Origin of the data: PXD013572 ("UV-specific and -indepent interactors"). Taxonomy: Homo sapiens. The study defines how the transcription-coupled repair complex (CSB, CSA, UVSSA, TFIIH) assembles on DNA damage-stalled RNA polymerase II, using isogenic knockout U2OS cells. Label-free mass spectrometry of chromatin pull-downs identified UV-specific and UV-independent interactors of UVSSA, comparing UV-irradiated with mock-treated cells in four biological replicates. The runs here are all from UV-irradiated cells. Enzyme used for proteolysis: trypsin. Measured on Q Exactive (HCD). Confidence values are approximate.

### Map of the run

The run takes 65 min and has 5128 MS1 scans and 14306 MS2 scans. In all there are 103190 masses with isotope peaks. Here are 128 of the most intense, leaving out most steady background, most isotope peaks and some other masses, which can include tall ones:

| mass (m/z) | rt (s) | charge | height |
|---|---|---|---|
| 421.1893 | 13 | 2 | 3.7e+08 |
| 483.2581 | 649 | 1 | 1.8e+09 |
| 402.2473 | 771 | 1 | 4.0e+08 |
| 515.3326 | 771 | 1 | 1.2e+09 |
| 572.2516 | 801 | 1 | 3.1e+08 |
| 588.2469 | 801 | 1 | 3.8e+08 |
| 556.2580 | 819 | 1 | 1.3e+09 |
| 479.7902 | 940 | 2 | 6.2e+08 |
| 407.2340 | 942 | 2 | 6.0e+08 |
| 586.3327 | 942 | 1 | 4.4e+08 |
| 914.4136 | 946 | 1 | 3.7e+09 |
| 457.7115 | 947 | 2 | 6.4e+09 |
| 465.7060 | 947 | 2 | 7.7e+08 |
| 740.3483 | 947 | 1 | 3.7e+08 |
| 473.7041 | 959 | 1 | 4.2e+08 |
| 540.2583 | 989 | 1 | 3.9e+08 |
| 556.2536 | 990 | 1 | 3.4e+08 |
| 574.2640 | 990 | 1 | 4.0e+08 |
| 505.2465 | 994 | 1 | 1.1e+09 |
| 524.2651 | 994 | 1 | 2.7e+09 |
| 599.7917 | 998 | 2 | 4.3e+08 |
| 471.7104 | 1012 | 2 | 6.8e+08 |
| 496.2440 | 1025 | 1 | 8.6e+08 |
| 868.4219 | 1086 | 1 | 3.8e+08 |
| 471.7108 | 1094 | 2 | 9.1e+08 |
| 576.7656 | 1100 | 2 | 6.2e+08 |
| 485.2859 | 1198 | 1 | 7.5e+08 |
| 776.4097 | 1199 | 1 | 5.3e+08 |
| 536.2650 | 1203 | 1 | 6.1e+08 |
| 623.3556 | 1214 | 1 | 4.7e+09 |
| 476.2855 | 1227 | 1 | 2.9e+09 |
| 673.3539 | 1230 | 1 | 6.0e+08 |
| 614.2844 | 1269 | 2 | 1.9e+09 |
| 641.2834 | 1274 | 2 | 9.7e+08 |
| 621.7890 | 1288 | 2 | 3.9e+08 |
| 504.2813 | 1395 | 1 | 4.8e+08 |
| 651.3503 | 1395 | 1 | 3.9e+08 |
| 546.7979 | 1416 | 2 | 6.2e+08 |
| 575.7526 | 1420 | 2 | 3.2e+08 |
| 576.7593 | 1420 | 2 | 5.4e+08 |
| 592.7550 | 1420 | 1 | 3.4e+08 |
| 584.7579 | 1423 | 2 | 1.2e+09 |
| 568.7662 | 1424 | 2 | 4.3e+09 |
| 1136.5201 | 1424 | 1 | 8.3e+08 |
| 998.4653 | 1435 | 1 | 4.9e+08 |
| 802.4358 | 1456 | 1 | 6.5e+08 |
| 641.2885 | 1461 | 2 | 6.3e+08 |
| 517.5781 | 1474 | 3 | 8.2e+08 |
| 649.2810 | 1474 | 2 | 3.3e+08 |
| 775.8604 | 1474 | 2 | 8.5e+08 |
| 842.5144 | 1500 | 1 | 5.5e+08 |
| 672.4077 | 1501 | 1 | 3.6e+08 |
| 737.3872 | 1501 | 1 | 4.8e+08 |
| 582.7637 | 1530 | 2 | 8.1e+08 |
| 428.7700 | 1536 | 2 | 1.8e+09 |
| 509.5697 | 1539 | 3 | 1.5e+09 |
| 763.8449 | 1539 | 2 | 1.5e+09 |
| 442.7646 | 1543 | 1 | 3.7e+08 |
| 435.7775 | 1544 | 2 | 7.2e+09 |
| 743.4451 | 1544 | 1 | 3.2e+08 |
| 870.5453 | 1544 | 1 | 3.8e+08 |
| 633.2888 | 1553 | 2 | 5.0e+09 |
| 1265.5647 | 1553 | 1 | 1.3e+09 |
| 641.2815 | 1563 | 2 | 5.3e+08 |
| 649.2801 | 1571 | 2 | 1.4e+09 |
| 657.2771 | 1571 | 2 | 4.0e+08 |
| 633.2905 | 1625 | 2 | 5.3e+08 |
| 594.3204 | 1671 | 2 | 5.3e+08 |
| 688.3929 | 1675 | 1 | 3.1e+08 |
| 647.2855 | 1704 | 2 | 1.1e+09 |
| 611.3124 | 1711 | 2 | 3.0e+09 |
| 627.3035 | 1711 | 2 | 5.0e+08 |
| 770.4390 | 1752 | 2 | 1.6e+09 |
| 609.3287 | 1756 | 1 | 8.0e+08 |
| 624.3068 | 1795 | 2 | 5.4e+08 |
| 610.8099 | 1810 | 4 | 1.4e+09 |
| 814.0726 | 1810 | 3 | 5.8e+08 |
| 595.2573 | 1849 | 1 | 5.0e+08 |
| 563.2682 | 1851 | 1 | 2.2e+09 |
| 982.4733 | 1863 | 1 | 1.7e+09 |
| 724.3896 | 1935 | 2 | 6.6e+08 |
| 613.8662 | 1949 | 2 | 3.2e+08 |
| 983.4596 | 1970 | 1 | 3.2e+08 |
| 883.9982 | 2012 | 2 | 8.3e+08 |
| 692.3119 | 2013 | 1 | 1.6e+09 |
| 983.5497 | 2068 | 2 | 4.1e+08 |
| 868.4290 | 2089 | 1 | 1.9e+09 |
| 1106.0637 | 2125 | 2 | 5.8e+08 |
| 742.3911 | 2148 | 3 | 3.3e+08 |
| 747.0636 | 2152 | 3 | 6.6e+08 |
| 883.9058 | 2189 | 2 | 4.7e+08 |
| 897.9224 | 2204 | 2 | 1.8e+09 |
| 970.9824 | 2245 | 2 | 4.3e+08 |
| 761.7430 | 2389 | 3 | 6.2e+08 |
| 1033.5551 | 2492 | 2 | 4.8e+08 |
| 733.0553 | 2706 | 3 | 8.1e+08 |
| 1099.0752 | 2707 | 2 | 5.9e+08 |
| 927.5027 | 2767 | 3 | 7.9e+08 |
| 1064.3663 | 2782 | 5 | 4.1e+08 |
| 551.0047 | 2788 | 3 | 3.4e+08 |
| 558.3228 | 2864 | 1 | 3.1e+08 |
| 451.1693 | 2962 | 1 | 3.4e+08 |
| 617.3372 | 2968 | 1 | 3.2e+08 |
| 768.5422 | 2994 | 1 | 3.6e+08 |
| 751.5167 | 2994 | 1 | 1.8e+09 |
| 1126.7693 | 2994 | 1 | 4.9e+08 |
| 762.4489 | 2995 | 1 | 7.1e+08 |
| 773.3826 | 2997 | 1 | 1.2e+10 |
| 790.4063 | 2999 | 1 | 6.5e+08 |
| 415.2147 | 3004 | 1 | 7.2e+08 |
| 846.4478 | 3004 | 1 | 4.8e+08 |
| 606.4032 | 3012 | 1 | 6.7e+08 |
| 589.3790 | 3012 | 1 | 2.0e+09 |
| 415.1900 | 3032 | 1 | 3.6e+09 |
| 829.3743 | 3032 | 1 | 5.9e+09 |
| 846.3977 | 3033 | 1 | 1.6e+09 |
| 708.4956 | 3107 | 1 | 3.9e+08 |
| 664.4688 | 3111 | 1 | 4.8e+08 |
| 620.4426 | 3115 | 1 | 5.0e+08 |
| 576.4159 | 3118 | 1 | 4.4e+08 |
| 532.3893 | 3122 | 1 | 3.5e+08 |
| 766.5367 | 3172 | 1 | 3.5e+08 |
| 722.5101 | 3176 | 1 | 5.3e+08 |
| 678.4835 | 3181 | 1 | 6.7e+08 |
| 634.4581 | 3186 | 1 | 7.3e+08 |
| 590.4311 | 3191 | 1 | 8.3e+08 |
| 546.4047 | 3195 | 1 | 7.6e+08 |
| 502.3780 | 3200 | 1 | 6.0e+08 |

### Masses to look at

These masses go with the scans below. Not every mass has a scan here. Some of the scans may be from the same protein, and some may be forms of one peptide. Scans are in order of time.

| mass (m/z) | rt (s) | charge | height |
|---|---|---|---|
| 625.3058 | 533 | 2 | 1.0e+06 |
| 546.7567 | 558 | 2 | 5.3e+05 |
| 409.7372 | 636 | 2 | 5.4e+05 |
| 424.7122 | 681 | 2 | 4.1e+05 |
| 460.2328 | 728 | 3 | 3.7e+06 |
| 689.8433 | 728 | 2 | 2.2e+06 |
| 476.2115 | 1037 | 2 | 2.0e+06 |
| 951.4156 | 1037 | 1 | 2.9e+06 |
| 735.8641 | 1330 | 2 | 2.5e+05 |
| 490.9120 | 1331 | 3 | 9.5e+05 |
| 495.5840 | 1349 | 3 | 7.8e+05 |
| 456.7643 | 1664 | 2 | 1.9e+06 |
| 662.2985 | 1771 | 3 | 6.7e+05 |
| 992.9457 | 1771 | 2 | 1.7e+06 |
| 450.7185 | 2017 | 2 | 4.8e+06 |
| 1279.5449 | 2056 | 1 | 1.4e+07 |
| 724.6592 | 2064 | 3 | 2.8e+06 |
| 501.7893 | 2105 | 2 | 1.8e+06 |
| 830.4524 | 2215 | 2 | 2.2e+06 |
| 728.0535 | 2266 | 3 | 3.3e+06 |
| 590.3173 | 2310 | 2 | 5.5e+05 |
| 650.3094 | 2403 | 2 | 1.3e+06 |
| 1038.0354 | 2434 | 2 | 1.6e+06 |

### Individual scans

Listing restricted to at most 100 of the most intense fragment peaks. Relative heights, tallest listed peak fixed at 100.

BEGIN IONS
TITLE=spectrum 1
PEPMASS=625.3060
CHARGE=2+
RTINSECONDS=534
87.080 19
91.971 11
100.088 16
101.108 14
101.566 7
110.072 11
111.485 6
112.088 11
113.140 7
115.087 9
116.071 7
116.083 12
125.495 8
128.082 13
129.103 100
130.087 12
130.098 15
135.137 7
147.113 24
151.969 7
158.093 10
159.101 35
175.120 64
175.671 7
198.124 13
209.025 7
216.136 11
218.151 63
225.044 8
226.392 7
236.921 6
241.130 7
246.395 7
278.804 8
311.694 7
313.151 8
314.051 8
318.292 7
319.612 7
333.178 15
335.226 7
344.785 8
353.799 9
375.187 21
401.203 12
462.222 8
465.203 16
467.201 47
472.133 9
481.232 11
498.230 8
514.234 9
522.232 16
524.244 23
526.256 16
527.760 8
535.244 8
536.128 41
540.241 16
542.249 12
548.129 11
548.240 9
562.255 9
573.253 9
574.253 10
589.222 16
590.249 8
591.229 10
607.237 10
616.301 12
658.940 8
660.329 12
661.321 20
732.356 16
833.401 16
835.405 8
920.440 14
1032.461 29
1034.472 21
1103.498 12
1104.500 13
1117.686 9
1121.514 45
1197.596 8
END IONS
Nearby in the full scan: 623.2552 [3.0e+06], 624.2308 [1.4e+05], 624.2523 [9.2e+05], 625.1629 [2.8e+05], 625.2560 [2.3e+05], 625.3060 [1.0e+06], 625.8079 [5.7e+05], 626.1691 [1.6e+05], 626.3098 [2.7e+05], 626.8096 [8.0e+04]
Putative peptide: KSNSTAAQEDAK
Posterior probability: 99%
Could also be: none found
What each peak is: [(101.108, "a1"), (129.103, "y1-H2O"), (130.087, "y1-NH3"), (147.113, "y1"), (198.124, "b2-H2O"), (216.136, "b2"), (218.151, "y2"), (313.151, "b3-NH3"), (333.178, "y3"), (462.222, "y4"), (573.253, "y5-NH3"), (616.301, "precursor-H2O 2+"), (660.329, "b7"), (661.321, "y6"), (732.356, "y7"), (833.401, "y8"), (920.440, "y9"), (1032.461, "b10"), (1034.472, "y10"), (1103.498, "b11"), (1104.500, "y11-NH3"), (1121.514, "y11")]

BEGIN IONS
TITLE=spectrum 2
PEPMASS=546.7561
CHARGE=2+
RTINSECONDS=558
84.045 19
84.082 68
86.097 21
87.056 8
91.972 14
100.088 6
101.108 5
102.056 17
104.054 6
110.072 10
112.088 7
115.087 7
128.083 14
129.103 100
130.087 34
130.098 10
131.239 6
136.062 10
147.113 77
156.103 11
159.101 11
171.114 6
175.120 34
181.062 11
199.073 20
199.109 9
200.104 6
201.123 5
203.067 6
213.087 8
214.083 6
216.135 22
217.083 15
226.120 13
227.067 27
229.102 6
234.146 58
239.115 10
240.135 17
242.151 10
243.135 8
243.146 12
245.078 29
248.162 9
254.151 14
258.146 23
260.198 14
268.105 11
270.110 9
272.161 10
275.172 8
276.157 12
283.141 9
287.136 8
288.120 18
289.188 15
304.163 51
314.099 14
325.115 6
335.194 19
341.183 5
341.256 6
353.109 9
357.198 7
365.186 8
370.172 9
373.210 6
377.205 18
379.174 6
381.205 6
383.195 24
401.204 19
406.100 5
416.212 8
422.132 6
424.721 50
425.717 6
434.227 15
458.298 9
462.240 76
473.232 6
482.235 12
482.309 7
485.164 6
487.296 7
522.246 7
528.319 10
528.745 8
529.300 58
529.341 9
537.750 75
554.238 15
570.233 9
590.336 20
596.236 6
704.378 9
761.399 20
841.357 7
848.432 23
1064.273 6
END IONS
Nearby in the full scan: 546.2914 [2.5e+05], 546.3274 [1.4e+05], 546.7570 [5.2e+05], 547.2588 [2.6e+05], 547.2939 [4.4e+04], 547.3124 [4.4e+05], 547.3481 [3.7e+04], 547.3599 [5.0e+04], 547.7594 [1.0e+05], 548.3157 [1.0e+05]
Putative peptide: EDSGNKPMSK
Posterior probability: 99%
Could also be: none found
What each peak is: [(84.045, "imm(E-H2O)"), (84.082, "imm(K-NH3)"), (87.056, "imm(N)"), (101.108, "imm(K)"), (102.056, "a1"), (104.054, "imm(M)"), (129.103, "y1-H2O"), (130.087, "y1-NH3"), (147.113, "y1"), (216.135, "y2-H2O"), (217.083, "a2"), (227.067, "b2-H2O"), (234.146, "y2"), (245.078, "b2"), (314.099, "b3-H2O"), (357.198, "internal KPM"), (365.186, "y3"), (381.205, "y7 2+"), (424.721, "y8 2+"), (462.240, "y4"), (473.232, "y9-H2O 2+"), (482.235, "y9 2+"), (485.164, "b5-H2O"), (537.750, "precursor-H2O 2+"), (590.336, "y5"), (704.378, "y6"), (761.399, "y7"), (841.357, "b8-H2O"), (848.432, "y8")]

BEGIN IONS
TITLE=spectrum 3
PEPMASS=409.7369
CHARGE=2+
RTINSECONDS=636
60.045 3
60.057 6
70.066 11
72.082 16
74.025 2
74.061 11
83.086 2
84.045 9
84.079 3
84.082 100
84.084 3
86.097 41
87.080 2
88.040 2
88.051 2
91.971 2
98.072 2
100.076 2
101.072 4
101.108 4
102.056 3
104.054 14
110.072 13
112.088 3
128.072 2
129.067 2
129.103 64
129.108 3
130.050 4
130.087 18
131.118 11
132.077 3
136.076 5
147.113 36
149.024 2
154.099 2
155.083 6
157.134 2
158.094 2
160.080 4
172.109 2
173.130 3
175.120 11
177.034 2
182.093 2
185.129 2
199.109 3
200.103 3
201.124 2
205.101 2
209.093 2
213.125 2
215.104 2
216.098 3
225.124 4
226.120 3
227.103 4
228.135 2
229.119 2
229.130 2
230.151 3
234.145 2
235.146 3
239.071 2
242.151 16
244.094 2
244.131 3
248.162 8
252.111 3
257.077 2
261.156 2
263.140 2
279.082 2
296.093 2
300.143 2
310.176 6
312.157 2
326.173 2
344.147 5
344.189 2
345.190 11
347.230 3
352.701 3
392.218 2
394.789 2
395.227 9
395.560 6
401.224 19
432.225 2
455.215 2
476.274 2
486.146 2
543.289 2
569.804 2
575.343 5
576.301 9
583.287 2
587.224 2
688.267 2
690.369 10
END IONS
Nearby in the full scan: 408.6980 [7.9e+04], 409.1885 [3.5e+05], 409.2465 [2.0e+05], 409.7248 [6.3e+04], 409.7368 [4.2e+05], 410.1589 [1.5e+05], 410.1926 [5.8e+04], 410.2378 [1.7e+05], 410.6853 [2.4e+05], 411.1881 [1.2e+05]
Putative peptide: KDVEVTK
Posterior probability: 99%
Could also be: none found
What each peak is: [(72.082, "imm(V)"), (74.061, "imm(T)"), (84.045, "imm(E-H2O)"), (84.082, "imm(K-NH3)"), (88.040, "imm(D)"), (101.108, "a1"), (102.056, "imm(E)"), (129.103, "y1-H2O"), (130.087, "y1-NH3"), (147.113, "y1"), (226.120, "b2-H2O"), (227.103, "b2-NH3"), (230.151, "y2-H2O"), (244.131, "b2"), (248.162, "y2"), (326.173, "b3-NH3"), (344.147, "internal DVE"), (347.230, "y3"), (401.224, "precursor-NH3 2+"), (455.215, "b4-NH3"), (476.274, "y4"), (575.343, "y5"), (690.369, "y6")]

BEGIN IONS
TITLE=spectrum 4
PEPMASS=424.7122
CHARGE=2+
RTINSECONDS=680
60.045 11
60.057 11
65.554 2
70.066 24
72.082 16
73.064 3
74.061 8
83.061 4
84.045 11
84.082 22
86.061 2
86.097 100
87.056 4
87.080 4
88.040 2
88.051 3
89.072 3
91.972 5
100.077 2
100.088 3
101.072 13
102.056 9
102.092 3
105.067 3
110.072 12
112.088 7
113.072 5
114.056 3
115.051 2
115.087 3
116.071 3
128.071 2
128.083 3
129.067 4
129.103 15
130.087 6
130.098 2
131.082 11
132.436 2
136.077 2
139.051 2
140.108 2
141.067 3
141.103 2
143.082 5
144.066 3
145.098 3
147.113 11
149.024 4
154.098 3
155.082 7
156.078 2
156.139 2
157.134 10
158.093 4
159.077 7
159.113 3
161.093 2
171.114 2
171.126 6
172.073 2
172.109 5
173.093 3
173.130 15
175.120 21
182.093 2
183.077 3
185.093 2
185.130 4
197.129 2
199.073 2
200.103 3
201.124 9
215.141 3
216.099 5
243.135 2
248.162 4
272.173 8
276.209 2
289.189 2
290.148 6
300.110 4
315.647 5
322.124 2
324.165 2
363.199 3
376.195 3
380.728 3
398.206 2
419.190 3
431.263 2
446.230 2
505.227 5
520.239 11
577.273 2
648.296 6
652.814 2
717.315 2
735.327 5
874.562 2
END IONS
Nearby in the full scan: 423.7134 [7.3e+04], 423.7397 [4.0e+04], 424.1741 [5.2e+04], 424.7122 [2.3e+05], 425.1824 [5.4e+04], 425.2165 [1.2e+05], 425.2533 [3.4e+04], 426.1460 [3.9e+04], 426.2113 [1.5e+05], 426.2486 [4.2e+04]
Putative peptide: LSQTEDR
Posterior probability: 99%
Could also be: none found
What each peak is: [(60.045, "imm(S)"), (74.061, "imm(T)"), (84.045, "imm(E-H2O)"), (86.097, "imm(L/I)"), (88.040, "imm(D)"), (101.072, "imm(Q)"), (102.056, "imm(E)"), (112.088, "imm(R-NH3)"), (158.093, "y1-NH3"), (173.130, "a2"), (175.120, "y1"), (201.124, "b2"), (290.148, "y2"), (315.647, "y5-H2O 2+"), (419.190, "y3"), (520.239, "y4"), (648.296, "y5"), (717.315, "y6-H2O"), (735.327, "y6")]

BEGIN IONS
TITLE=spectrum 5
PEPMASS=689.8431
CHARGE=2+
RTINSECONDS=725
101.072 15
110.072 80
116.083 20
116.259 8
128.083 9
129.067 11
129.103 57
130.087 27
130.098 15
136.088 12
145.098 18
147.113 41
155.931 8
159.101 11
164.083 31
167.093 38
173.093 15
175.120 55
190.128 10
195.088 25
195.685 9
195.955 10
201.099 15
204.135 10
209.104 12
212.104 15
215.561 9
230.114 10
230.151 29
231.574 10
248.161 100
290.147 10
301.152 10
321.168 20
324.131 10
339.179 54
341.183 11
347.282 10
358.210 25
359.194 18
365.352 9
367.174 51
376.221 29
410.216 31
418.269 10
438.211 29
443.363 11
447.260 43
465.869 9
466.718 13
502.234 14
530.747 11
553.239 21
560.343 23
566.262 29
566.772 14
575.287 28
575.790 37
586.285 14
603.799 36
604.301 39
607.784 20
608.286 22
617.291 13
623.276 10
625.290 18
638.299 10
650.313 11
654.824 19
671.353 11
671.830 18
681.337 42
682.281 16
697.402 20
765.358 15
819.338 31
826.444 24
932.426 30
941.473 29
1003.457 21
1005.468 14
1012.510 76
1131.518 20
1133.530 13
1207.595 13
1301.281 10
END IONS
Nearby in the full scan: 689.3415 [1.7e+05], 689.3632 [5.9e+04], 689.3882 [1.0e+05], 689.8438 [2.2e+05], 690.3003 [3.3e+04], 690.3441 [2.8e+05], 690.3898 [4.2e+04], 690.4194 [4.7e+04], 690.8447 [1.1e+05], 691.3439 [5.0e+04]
Putative peptide: ATGHADEHLAQTK
Posterior probability: 99%
Could also be: none found
What each peak is: [(101.072, "imm(Q)"), (110.072, "imm(H)"), (129.103, "y1-H2O"), (130.087, "y1-NH3"), (145.098, "a2"), (147.113, "y1"), (167.093, "internal GH-CO"), (173.093, "b2"), (195.088, "internal GH"), (209.104, "internal HA"), (212.104, "b3-H2O"), (230.114, "b3"), (230.151, "y2-H2O"), (248.161, "y2"), (301.152, "internal AQT"), (324.131, "internal HAD"), (339.179, "a4"), (358.210, "y3-H2O"), (359.194, "y3-NH3"), (367.174, "b4"), (376.221, "y3"), (410.216, "a5"), (438.211, "b5"), (447.260, "y4"), (466.718, "b9 2+"), (502.234, "b10 2+"), (553.239, "b6"), (560.343, "y5"), (566.262, "b11 2+"), (566.772, "y10-NH3 2+"), (575.287, "y10 2+"), (575.790, "y10 2+ isotope"), (603.799, "y11 2+"), (604.301, "y11 2+ isotope"), (607.784, "b12-H2O 2+"), (608.286, "b12-H2O 2+ isotope"), (682.281, "b7"), (697.402, "y6"), (819.338, "b8"), (826.444, "y7"), (932.426, "b9"), (941.473, "y8"), (1003.457, "b10"), (1012.510, "y9"), (1131.518, "b11")]

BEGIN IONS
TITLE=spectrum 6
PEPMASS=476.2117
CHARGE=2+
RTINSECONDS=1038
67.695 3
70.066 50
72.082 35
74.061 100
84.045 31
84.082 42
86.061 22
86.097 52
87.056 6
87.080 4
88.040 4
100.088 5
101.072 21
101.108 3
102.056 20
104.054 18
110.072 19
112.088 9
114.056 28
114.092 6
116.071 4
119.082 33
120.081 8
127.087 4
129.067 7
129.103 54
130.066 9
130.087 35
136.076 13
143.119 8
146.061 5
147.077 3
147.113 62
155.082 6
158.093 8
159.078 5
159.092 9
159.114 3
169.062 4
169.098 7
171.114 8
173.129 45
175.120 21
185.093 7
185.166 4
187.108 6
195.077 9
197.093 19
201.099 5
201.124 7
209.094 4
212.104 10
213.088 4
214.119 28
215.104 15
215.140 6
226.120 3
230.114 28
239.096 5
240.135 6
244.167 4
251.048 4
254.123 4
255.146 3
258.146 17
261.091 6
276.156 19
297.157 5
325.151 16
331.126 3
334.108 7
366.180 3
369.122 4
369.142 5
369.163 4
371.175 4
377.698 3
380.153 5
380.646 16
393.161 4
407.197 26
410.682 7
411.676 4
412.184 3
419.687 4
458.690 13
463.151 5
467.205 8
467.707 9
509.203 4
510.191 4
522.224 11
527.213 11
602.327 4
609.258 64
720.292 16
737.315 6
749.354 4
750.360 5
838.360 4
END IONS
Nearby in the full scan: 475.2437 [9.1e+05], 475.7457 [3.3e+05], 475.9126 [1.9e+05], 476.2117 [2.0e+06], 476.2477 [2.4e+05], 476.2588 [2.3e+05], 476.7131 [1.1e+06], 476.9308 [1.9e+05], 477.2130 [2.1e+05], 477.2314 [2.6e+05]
Putative peptide: (+42.01)-ATQSDMEK
Posterior probability: 99%
Could also be: none found
What each peak is: [(74.061, "imm(T)"), (84.045, "imm(E-H2O)"), (84.082, "imm(K-NH3)"), (86.061, "a1"), (88.040, "imm(D)"), (101.072, "imm(Q)"), (101.108, "imm(K)"), (102.056, "imm(E)"), (104.054, "imm(M)"), (114.056, "b1"), (129.103, "y1-H2O"), (130.087, "y1-NH3"), (147.113, "y1"), (187.108, "a2"), (197.093, "b2-H2O"), (215.104, "b2"), (258.146, "y2-H2O"), (276.156, "y2"), (325.151, "b3-H2O"), (331.126, "internal QSD"), (334.108, "internal SDM"), (369.163, "y6 2+"), (407.197, "y3"), (410.682, "y7-H2O 2+"), (412.184, "b4-H2O"), (419.687, "y7 2+"), (463.151, "internal SDME"), (467.205, "precursor-H2O 2+"), (467.707, "precursor-H2O 2+ isotope"), (522.224, "y4"), (527.213, "b5-H2O"), (609.258, "y5"), (720.292, "y6-NH3"), (737.315, "y6"), (838.360, "y7")]

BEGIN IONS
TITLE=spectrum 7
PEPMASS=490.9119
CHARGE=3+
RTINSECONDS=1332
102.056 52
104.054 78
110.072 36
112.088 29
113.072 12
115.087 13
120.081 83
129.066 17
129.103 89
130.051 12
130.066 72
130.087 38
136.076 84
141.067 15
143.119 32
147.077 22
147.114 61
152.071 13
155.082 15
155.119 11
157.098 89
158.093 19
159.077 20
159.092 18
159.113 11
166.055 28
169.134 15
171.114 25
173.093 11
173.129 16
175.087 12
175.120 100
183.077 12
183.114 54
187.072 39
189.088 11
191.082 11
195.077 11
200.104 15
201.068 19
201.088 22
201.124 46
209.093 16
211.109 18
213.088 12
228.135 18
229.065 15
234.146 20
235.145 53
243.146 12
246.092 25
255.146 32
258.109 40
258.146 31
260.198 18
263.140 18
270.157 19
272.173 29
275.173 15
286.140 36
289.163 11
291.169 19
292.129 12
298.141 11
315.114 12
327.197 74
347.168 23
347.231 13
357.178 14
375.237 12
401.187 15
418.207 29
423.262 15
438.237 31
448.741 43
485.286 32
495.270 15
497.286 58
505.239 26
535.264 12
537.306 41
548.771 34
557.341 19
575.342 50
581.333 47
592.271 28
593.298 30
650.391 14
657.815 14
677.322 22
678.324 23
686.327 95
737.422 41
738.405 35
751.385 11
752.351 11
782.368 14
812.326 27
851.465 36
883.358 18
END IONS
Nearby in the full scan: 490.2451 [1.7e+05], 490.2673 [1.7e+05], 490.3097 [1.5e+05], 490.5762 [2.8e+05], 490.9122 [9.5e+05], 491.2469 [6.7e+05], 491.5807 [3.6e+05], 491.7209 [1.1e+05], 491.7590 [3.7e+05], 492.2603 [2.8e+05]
Putative peptide: VGEAW(+31.99)QDRPGAPR
Posterior probability: 90%
Could also be: none found
What each peak is: [(102.056, "imm(E)"), (112.088, "imm(R-NH3)"), (129.103, "a2"), (157.098, "b2"), (158.093, "y1-NH3"), (159.092, "imm(W)"), (175.120, "y1"), (255.146, "y2-NH3"), (258.109, "internal GEA"), (258.146, "a3"), (272.173, "y2"), (286.140, "b3"), (327.197, "y6 2+"), (357.178, "b4"), (448.741, "y8 2+"), (497.286, "y5"), (548.771, "y9-H2O 2+"), (593.298, "y10 2+"), (657.815, "y11 2+"), (677.322, "y12-H2O 2+"), (686.327, "y12 2+"), (751.385, "y7-NH3")]

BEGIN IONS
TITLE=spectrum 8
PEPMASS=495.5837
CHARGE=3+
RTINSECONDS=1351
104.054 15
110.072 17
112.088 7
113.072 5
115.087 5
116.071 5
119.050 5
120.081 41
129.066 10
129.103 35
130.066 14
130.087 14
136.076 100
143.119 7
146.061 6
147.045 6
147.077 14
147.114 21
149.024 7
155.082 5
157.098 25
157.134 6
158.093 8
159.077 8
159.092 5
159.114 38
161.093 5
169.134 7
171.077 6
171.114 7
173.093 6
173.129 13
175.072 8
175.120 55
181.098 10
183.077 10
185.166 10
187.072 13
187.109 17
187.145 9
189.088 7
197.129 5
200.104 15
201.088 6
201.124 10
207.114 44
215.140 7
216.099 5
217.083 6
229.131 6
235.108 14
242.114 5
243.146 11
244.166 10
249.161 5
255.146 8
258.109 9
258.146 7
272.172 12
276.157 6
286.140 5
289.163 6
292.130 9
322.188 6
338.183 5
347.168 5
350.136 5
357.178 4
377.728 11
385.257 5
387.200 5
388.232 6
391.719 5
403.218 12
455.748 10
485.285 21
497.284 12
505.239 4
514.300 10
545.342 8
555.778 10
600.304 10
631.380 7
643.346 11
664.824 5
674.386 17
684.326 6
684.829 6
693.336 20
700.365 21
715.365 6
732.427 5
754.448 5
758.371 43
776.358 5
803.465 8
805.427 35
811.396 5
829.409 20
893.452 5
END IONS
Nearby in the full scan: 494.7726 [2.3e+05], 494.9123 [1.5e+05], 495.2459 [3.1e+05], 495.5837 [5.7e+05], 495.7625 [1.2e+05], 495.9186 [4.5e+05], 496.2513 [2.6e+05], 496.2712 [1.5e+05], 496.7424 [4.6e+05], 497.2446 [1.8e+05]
Putative peptide: VGEAW(+31.99)QERPGAPR
Posterior probability: 90%
Could also be: none found
What each peak is: [(112.088, "imm(R-NH3)"), (129.103, "a2"), (157.098, "b2"), (158.093, "y1-NH3"), (159.092, "imm(W)"), (175.120, "y1"), (255.146, "y2-NH3"), (258.109, "internal GEA"), (258.146, "a3"), (272.172, "y2"), (286.140, "b3"), (357.178, "b4"), (391.719, "y7 2+"), (455.748, "y8 2+"), (497.284, "y5"), (555.778, "y9-H2O 2+"), (600.304, "y10 2+"), (664.824, "y11 2+"), (684.326, "y12-H2O 2+"), (684.829, "y12-H2O 2+ isotope"), (693.336, "y12 2+")]

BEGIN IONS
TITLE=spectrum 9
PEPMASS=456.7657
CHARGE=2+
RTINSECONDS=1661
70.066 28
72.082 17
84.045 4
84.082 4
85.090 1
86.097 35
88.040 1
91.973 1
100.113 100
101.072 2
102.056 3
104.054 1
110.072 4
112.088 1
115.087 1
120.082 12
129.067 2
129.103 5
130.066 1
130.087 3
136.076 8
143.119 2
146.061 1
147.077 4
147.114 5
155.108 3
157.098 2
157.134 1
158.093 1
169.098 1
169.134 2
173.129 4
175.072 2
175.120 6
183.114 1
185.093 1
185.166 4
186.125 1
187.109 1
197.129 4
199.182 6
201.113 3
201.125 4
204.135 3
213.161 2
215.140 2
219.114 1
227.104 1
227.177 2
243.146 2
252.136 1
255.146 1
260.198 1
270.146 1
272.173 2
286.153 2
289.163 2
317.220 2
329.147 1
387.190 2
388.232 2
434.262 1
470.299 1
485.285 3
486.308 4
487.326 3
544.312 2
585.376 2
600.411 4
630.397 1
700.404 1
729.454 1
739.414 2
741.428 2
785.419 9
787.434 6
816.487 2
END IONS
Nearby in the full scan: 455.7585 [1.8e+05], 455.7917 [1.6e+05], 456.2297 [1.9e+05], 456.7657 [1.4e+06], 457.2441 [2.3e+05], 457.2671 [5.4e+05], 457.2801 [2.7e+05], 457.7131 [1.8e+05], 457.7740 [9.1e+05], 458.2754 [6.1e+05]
Putative peptide: TPEVTPLR
Posterior probability: 55%
Could also be: anything else, probability 45%
What each peak is: [(70.066, "imm(P)"), (72.082, "imm(V)"), (84.045, "imm(E-H2O)"), (86.097, "imm(L/I)"), (102.056, "imm(E)"), (112.088, "imm(R-NH3)"), (158.093, "y1-NH3"), (175.120, "y1"), (486.308, "y4"), (585.376, "y5")]

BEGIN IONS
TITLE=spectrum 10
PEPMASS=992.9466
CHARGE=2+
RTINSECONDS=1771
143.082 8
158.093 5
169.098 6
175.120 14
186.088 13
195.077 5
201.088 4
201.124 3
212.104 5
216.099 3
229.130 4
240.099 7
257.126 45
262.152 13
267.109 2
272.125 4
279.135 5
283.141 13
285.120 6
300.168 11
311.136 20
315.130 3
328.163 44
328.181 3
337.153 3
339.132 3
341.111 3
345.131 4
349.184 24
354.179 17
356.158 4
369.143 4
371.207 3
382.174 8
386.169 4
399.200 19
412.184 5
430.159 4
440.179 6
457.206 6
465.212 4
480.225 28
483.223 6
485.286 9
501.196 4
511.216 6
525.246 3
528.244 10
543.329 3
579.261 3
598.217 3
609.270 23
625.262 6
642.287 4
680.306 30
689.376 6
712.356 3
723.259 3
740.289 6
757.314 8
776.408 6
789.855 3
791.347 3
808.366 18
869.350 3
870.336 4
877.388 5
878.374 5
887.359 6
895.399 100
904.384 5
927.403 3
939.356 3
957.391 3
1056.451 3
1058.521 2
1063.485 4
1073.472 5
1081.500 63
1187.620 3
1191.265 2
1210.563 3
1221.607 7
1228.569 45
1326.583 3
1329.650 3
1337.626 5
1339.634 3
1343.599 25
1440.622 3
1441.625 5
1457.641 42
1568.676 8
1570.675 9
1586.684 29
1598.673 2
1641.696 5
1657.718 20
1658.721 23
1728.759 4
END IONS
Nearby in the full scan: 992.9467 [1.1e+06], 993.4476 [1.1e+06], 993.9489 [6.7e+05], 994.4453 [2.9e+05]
Putative peptide: AANAAENDFSVSQAEMSSR
Posterior probability: 99%
Could also be: none found
What each peak is: [(143.082, "b2"), (158.093, "y1-NH3"), (175.120, "y1"), (186.088, "internal AN"), (201.088, "internal AE"), (216.099, "internal SQ"), (229.130, "a3"), (240.099, "b3-NH3"), (257.126, "b3"), (262.152, "y2"), (272.125, "internal AAE"), (300.168, "a4"), (311.136, "b4-NH3"), (315.130, "internal AEN"), (328.163, "b4"), (349.184, "y3"), (371.207, "a5"), (382.174, "b5-NH3"), (386.169, "internal NAAE"), (399.200, "b5"), (430.159, "internal AEND"), (480.225, "y4"), (511.216, "b6-NH3"), (528.244, "b6"), (609.270, "y5"), (625.262, "b7-NH3"), (642.287, "b7"), (680.306, "y6"), (740.289, "b8-NH3"), (757.314, "b8"), (808.366, "y7"), (877.388, "y8-H2O"), (878.374, "y8-NH3"), (887.359, "b9-NH3"), (895.399, "y8"), (904.384, "b9"), (1063.485, "y10-H2O"), (1081.500, "y10"), (1210.563, "y11-H2O"), (1228.569, "y11"), (1343.599, "y12"), (1440.622, "y13-NH3"), (1441.625, "y13-NH3 isotope"), (1457.641, "y13"), (1568.676, "y14-H2O"), (1586.684, "y14"), (1657.718, "y15"), (1658.721, "y15 isotope"), (1728.759, "y16")]

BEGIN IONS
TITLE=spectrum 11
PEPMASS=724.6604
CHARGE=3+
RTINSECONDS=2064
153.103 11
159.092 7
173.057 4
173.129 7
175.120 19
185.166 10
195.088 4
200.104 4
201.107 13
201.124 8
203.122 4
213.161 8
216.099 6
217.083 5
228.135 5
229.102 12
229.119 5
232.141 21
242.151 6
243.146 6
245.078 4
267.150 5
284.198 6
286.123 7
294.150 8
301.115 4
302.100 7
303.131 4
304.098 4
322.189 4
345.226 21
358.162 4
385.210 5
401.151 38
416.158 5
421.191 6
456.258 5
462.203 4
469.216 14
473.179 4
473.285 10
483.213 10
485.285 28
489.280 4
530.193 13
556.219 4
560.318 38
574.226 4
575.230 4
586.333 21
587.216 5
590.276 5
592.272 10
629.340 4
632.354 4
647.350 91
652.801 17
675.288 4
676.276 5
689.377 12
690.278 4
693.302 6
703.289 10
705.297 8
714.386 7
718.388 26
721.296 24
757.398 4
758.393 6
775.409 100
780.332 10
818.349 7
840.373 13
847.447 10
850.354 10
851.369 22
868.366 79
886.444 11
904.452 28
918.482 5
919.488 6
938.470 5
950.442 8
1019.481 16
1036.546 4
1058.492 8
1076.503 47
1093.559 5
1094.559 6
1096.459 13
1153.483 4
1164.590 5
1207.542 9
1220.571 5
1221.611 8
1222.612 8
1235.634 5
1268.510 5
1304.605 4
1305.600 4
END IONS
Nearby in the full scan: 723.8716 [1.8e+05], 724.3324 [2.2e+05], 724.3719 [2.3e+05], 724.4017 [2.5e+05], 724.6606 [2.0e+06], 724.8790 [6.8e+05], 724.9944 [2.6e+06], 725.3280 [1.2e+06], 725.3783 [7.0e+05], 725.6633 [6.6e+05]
Putative peptide: YDHGTFFPMGDEGASSQIGR
Posterior probability: 99%
Could also be: none found
What each peak is: [(173.057, "internal GD"), (175.120, "y1"), (195.088, "internal HG"), (201.107, "internal PM-CO"), (216.099, "internal SQ"), (217.083, "internal DE-CO"), (229.102, "internal PM"), (232.141, "y2"), (242.151, "internal QI"), (245.078, "internal DE"), (286.123, "internal PMG"), (302.100, "internal GDE"), (303.131, "internal SSQ"), (304.098, "internal MGD"), (345.226, "y3"), (401.151, "internal PMGD"), (416.158, "b3"), (456.258, "y4-NH3"), (473.179, "b4"), (473.285, "y4"), (483.213, "b8 2+"), (530.193, "internal PMGDE"), (556.219, "b5-H2O"), (560.318, "y5"), (574.226, "b5"), (587.216, "internal PMGDEG"), (629.340, "y6-H2O"), (647.350, "y6"), (652.801, "y13 2+"), (690.278, "b12-H2O 2+"), (693.302, "a6"), (703.289, "b6-H2O"), (718.388, "y7"), (721.296, "b6"), (757.398, "y8-H2O"), (775.409, "y8"), (840.373, "a7"), (868.366, "b7"), (886.444, "y9-H2O"), (904.452, "y9"), (1019.481, "y10"), (1058.492, "y11-H2O"), (1076.503, "y11"), (1096.459, "b9"), (1153.483, "b10"), (1207.542, "y12"), (1268.510, "b11"), (1304.605, "y13"), (1305.600, "y13 isotope")]

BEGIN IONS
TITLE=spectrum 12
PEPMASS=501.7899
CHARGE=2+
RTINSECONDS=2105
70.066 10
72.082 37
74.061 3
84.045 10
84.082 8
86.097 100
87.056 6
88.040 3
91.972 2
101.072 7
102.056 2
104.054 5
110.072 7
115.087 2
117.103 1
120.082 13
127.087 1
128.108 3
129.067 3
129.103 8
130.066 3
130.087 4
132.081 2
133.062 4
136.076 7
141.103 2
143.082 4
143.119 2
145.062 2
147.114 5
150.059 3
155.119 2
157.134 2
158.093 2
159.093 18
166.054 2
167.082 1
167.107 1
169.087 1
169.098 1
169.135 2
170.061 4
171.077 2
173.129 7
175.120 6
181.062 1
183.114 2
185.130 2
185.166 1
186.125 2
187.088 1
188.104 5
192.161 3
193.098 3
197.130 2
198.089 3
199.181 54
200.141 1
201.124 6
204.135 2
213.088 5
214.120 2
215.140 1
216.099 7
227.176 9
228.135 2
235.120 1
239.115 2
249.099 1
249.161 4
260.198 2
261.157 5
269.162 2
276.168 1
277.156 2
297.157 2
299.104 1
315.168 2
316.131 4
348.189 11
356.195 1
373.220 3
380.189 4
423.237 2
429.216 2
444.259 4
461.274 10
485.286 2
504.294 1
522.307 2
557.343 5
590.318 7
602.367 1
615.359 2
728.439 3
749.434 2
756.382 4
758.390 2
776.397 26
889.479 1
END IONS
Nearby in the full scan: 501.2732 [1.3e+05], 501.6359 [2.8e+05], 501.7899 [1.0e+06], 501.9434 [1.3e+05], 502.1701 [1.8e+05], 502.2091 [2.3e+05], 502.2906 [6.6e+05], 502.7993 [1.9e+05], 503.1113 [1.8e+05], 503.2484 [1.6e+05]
Putative peptide: LIWEISGGK
Posterior probability: 99%
Could also be: none found
What each peak is: [(84.045, "imm(E-H2O)"), (84.082, "imm(K-NH3)"), (86.097, "imm(L/I)"), (102.056, "imm(E)"), (129.103, "y1-H2O"), (130.087, "y1-NH3"), (145.062, "internal SG"), (147.114, "y1"), (159.093, "imm(W)"), (173.129, "internal IS-CO"), (183.114, "internal IS-H2O"), (186.125, "y2-H2O"), (199.181, "a2"), (201.124, "internal IS"), (204.135, "y2"), (227.176, "b2"), (261.157, "y3"), (315.168, "internal ISGG"), (316.131, "internal WE"), (348.189, "y4"), (380.189, "y7-NH3 2+"), (429.216, "internal IWE"), (461.274, "y5"), (590.318, "y6"), (758.390, "y7-H2O"), (776.397, "y7"), (889.479, "y8")]

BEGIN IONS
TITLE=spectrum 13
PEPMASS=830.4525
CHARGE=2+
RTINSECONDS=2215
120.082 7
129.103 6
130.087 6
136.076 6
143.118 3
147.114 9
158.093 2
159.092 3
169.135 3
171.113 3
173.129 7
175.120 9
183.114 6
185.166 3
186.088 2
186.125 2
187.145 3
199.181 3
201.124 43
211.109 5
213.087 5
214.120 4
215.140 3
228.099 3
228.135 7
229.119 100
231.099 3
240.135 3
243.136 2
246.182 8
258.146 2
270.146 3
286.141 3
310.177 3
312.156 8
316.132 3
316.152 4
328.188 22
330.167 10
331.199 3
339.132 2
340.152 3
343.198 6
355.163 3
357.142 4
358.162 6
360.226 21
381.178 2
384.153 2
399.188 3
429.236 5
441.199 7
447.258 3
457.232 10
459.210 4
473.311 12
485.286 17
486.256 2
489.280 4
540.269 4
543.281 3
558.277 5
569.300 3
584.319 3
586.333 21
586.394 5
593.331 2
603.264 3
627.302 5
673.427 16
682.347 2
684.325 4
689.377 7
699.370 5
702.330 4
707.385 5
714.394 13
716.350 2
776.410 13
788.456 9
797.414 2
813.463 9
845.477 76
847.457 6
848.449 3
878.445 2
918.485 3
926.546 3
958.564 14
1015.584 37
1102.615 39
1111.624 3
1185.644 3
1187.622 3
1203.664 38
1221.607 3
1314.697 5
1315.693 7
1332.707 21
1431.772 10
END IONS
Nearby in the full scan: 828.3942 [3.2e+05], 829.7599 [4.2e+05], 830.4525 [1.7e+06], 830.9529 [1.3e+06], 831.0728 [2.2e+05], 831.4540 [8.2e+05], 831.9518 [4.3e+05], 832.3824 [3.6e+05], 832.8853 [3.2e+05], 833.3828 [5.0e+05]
Putative peptide: VEVETSGIGDSLLNVK
Posterior probability: 99%
Could also be: none found
What each peak is: [(129.103, "y1-H2O"), (130.087, "y1-NH3"), (143.118, "internal GI-CO"), (147.114, "y1"), (171.113, "internal GI"), (186.125, "internal NV-CO"), (201.124, "a2"), (211.109, "b2-H2O"), (213.087, "internal ET-H2O"), (214.120, "internal NV"), (228.135, "internal LN"), (229.119, "b2"), (231.099, "internal ET"), (240.135, "internal SGI-H2O"), (246.182, "y2"), (258.146, "internal SGI"), (286.141, "internal IGD"), (310.177, "b3-H2O"), (312.156, "internal VET-H2O"), (316.152, "internal DSL"), (328.188, "b3"), (330.167, "internal VET"), (340.152, "internal EVE-H2O"), (343.198, "y3-NH3"), (358.162, "internal EVE"), (360.226, "y3"), (429.236, "a4"), (457.232, "b4"), (459.210, "internal EVET"), (473.311, "y4"), (540.269, "b5-H2O"), (558.277, "b5"), (586.394, "y5"), (593.331, "y12-H2O 2+"), (627.302, "b6-H2O"), (673.427, "y6"), (684.325, "b7-H2O"), (702.330, "b7"), (707.385, "y14-H2O 2+"), (788.456, "y7"), (797.414, "b8-H2O"), (845.477, "y8"), (958.564, "y9"), (1015.584, "y10"), (1102.615, "y11"), (1185.644, "y12-H2O"), (1203.664, "y12"), (1314.697, "y13-H2O"), (1315.693, "y13-H2O isotope"), (1332.707, "y13"), (1431.772, "y14")]

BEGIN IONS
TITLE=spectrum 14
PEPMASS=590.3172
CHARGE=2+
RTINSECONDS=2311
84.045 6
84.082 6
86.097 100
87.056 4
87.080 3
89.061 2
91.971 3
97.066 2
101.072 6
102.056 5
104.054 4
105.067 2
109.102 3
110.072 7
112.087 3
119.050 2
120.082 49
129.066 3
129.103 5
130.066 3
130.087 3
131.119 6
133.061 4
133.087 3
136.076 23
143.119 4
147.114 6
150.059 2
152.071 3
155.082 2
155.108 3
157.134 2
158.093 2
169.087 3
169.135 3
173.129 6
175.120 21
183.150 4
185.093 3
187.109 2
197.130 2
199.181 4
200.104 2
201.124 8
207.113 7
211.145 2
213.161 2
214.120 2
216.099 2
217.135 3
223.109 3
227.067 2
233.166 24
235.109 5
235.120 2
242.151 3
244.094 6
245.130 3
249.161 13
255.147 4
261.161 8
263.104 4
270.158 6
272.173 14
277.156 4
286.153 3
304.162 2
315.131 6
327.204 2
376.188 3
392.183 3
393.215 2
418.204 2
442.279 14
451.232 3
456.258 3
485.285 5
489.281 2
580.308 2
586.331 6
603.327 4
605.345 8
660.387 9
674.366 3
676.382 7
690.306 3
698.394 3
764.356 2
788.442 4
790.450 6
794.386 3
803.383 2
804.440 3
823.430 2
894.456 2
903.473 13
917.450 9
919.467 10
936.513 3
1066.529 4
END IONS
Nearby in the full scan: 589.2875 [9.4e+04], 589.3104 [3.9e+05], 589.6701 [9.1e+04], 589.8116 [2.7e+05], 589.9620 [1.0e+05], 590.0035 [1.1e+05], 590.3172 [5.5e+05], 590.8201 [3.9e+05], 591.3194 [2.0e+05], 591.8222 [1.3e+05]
Putative peptide: LYDTIRNER
Posterior probability: 95%
Could also be: none found
What each peak is: [(84.045, "imm(E-H2O)"), (86.097, "imm(L/I)"), (87.056, "imm(N)"), (102.056, "imm(E)"), (112.087, "imm(R-NH3)"), (136.076, "imm(Y)"), (158.093, "y1-NH3"), (175.120, "y1"), (249.161, "a2"), (277.156, "b2"), (286.153, "y2-H2O"), (304.162, "y2"), (392.183, "b3"), (418.204, "y3"), (485.285, "internal TIRN"), (788.442, "y6"), (903.473, "y7"), (1066.529, "y8")]

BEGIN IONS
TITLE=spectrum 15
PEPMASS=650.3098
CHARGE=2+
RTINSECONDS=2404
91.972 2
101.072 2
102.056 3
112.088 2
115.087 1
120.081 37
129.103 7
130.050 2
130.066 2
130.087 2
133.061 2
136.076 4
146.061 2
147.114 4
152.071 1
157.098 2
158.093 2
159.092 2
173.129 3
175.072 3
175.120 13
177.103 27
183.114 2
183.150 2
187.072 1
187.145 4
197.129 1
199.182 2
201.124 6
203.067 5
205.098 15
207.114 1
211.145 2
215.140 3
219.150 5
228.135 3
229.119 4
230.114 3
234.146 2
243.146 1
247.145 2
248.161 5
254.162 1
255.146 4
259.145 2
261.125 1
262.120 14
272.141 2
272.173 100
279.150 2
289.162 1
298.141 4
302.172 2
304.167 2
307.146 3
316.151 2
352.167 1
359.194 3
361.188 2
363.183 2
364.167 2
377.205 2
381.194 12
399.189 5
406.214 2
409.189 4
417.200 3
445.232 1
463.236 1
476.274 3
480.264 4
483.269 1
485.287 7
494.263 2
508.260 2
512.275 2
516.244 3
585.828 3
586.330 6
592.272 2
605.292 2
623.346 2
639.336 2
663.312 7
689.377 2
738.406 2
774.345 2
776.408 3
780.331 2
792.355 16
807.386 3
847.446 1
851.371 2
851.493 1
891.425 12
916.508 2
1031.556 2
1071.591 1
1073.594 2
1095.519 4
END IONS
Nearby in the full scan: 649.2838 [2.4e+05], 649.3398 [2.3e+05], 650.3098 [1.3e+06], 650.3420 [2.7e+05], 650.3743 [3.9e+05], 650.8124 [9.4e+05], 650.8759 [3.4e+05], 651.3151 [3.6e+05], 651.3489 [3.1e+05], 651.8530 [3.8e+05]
Putative peptide: GFGFVEFEDPR
Posterior probability: 99%
Could also be: none found
What each peak is: [(102.056, "imm(E)"), (112.088, "imm(R-NH3)"), (120.081, "imm(F)"), (158.093, "y1-NH3"), (175.120, "y1"), (177.103, "a2"), (201.124, "internal VE-CO"), (205.098, "b2"), (219.150, "internal FV-CO"), (229.119, "internal VE"), (247.145, "internal FV"), (254.162, "y2-H2O"), (255.146, "y2-NH3"), (262.120, "b3"), (272.173, "y2"), (304.167, "internal GFV"), (352.167, "internal FGF"), (381.194, "a4"), (409.189, "b4"), (480.264, "a5"), (508.260, "b5"), (516.244, "y4"), (663.312, "y5"), (774.345, "y6-H2O"), (792.355, "y6"), (891.425, "y7"), (1095.519, "y9")]

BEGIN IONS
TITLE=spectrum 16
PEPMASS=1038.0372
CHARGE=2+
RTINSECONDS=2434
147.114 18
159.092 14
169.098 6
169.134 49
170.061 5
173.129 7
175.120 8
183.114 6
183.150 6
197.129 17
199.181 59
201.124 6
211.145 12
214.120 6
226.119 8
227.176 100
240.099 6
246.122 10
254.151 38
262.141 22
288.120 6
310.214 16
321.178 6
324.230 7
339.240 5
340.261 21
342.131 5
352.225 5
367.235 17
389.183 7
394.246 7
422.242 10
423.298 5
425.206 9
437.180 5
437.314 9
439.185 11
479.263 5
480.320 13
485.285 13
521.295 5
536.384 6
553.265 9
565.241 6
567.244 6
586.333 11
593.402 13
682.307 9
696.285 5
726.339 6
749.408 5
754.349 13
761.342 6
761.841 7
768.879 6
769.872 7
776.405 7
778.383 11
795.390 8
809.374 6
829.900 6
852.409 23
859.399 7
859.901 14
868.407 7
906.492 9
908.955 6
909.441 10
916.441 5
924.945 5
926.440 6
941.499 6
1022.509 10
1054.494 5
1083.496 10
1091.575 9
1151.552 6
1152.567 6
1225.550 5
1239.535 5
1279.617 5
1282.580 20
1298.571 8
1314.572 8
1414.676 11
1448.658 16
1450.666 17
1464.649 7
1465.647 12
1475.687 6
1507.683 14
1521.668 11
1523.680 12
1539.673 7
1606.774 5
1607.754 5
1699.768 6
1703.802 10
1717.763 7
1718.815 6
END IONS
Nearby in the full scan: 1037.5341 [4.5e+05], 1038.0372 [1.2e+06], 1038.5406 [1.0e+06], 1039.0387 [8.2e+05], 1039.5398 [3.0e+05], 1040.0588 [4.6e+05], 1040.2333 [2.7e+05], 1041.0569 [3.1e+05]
Putative peptide: LILPVGP(+15.99)AGGNQM(+15.99)LEQYDK
Posterior probability: 55%
Could also be: LILP(+15.99)VGP(+15.99)AGGNQMLEQYDK, probability 10%; anything else, probability 35%
What each peak is for the leading candidate: [(147.114, "y1"), (199.181, "a2"), (227.176, "b2"), (254.151, "internal PVG"), (262.141, "y2"), (310.214, "internal LPV"), (324.230, "internal ILP"), (340.261, "b3"), (367.235, "internal LPVG"), (423.298, "internal ILPV"), (425.206, "y3"), (437.314, "b4"), (536.384, "b5"), (553.265, "y4"), (593.402, "b6"), (682.307, "y5"), (761.342, "y14-H2O 2+"), (761.841, "y14-H2O 2+ isotope"), (795.390, "y6"), (859.399, "y16-H2O 2+"), (859.901, "y16-NH3 2+"), (868.407, "y16 2+"), (916.441, "y17-NH3 2+"), (924.945, "y17 2+"), (1298.571, "y11"), (1464.649, "y13-H2O"), (1465.647, "y13-NH3"), (1475.687, "y14-CH4SO"), (1521.668, "y14-H2O"), (1539.673, "y14")]

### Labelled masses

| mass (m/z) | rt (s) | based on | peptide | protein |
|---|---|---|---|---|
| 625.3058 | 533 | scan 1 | KSNSTAAQEDAK | ZNF185 |
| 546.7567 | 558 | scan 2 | EDSGNKPMSK | SMNDC1 |
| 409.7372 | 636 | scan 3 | KDVEVTK | SLC25A13 (or a close relative) |
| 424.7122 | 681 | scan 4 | LSQTEDR | DLG1 |
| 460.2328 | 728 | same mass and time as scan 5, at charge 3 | ATGHADEHLAQTK | EZHIP |
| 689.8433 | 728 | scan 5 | ATGHADEHLAQTK | EZHIP |
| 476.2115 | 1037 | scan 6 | (+42.01)-ATQSDMEK | EZHIP |
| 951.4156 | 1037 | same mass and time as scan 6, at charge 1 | (+42.01)-ATQSDMEK | EZHIP |
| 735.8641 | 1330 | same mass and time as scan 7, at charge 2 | VGEAW(+31.99)QDRPGAPR | ZNF185 |
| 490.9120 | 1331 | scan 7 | VGEAW(+31.99)QDRPGAPR | ZNF185 |
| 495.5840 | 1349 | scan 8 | VGEAW(+31.99)QERPGAPR | ZNF185 |
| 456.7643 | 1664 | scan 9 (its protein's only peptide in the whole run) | TPEVTPLR (uncertain) | ISM2, if the peptide is right (rests on one peptide) |
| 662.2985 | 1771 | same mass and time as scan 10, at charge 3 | AANAAENDFSVSQAEMSSR | ABCF1 |
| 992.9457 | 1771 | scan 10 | AANAAENDFSVSQAEMSSR | ABCF1 |
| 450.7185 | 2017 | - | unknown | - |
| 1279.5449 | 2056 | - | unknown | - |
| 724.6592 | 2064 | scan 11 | YDHGTFFPMGDEGASSQIGR | HDAC6 |
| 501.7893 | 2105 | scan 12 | LIWEISGGK | ZC3H11A |
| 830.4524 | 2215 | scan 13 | VEVETSGIGDSLLNVK | ZC3H11A |
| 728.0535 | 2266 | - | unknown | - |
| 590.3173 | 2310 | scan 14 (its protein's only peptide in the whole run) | LYDTIRNER | CCDC146 (rests on one peptide) |
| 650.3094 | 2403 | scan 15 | GFGFVEFEDPR | SRSF5 |
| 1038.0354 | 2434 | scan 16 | LILPVGP(+15.99)AGGNQM(+15.99)LEQYDK (uncertain) | PCMT1, if the peptide is right |

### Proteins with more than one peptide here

- Scans 1, 7 and 8: 3 peptides of Zinc finger protein 185 (ZNF185, O15231). These scans cover residues 387-398, 417-429 and 483-495 of its 689 residues.
- Scans 5 and 6: 2 peptides of EZH inhibitory protein (EZHIP, Q86X51). These scans cover residues 2-9 and 128-140 of its 503 residues.
- Scans 12 and 13: 2 peptides of Zinc finger CCCH domain-containing protein 11A (ZC3H11A, O75152). These scans cover residues 620-635 and 776-784 of its 810 residues.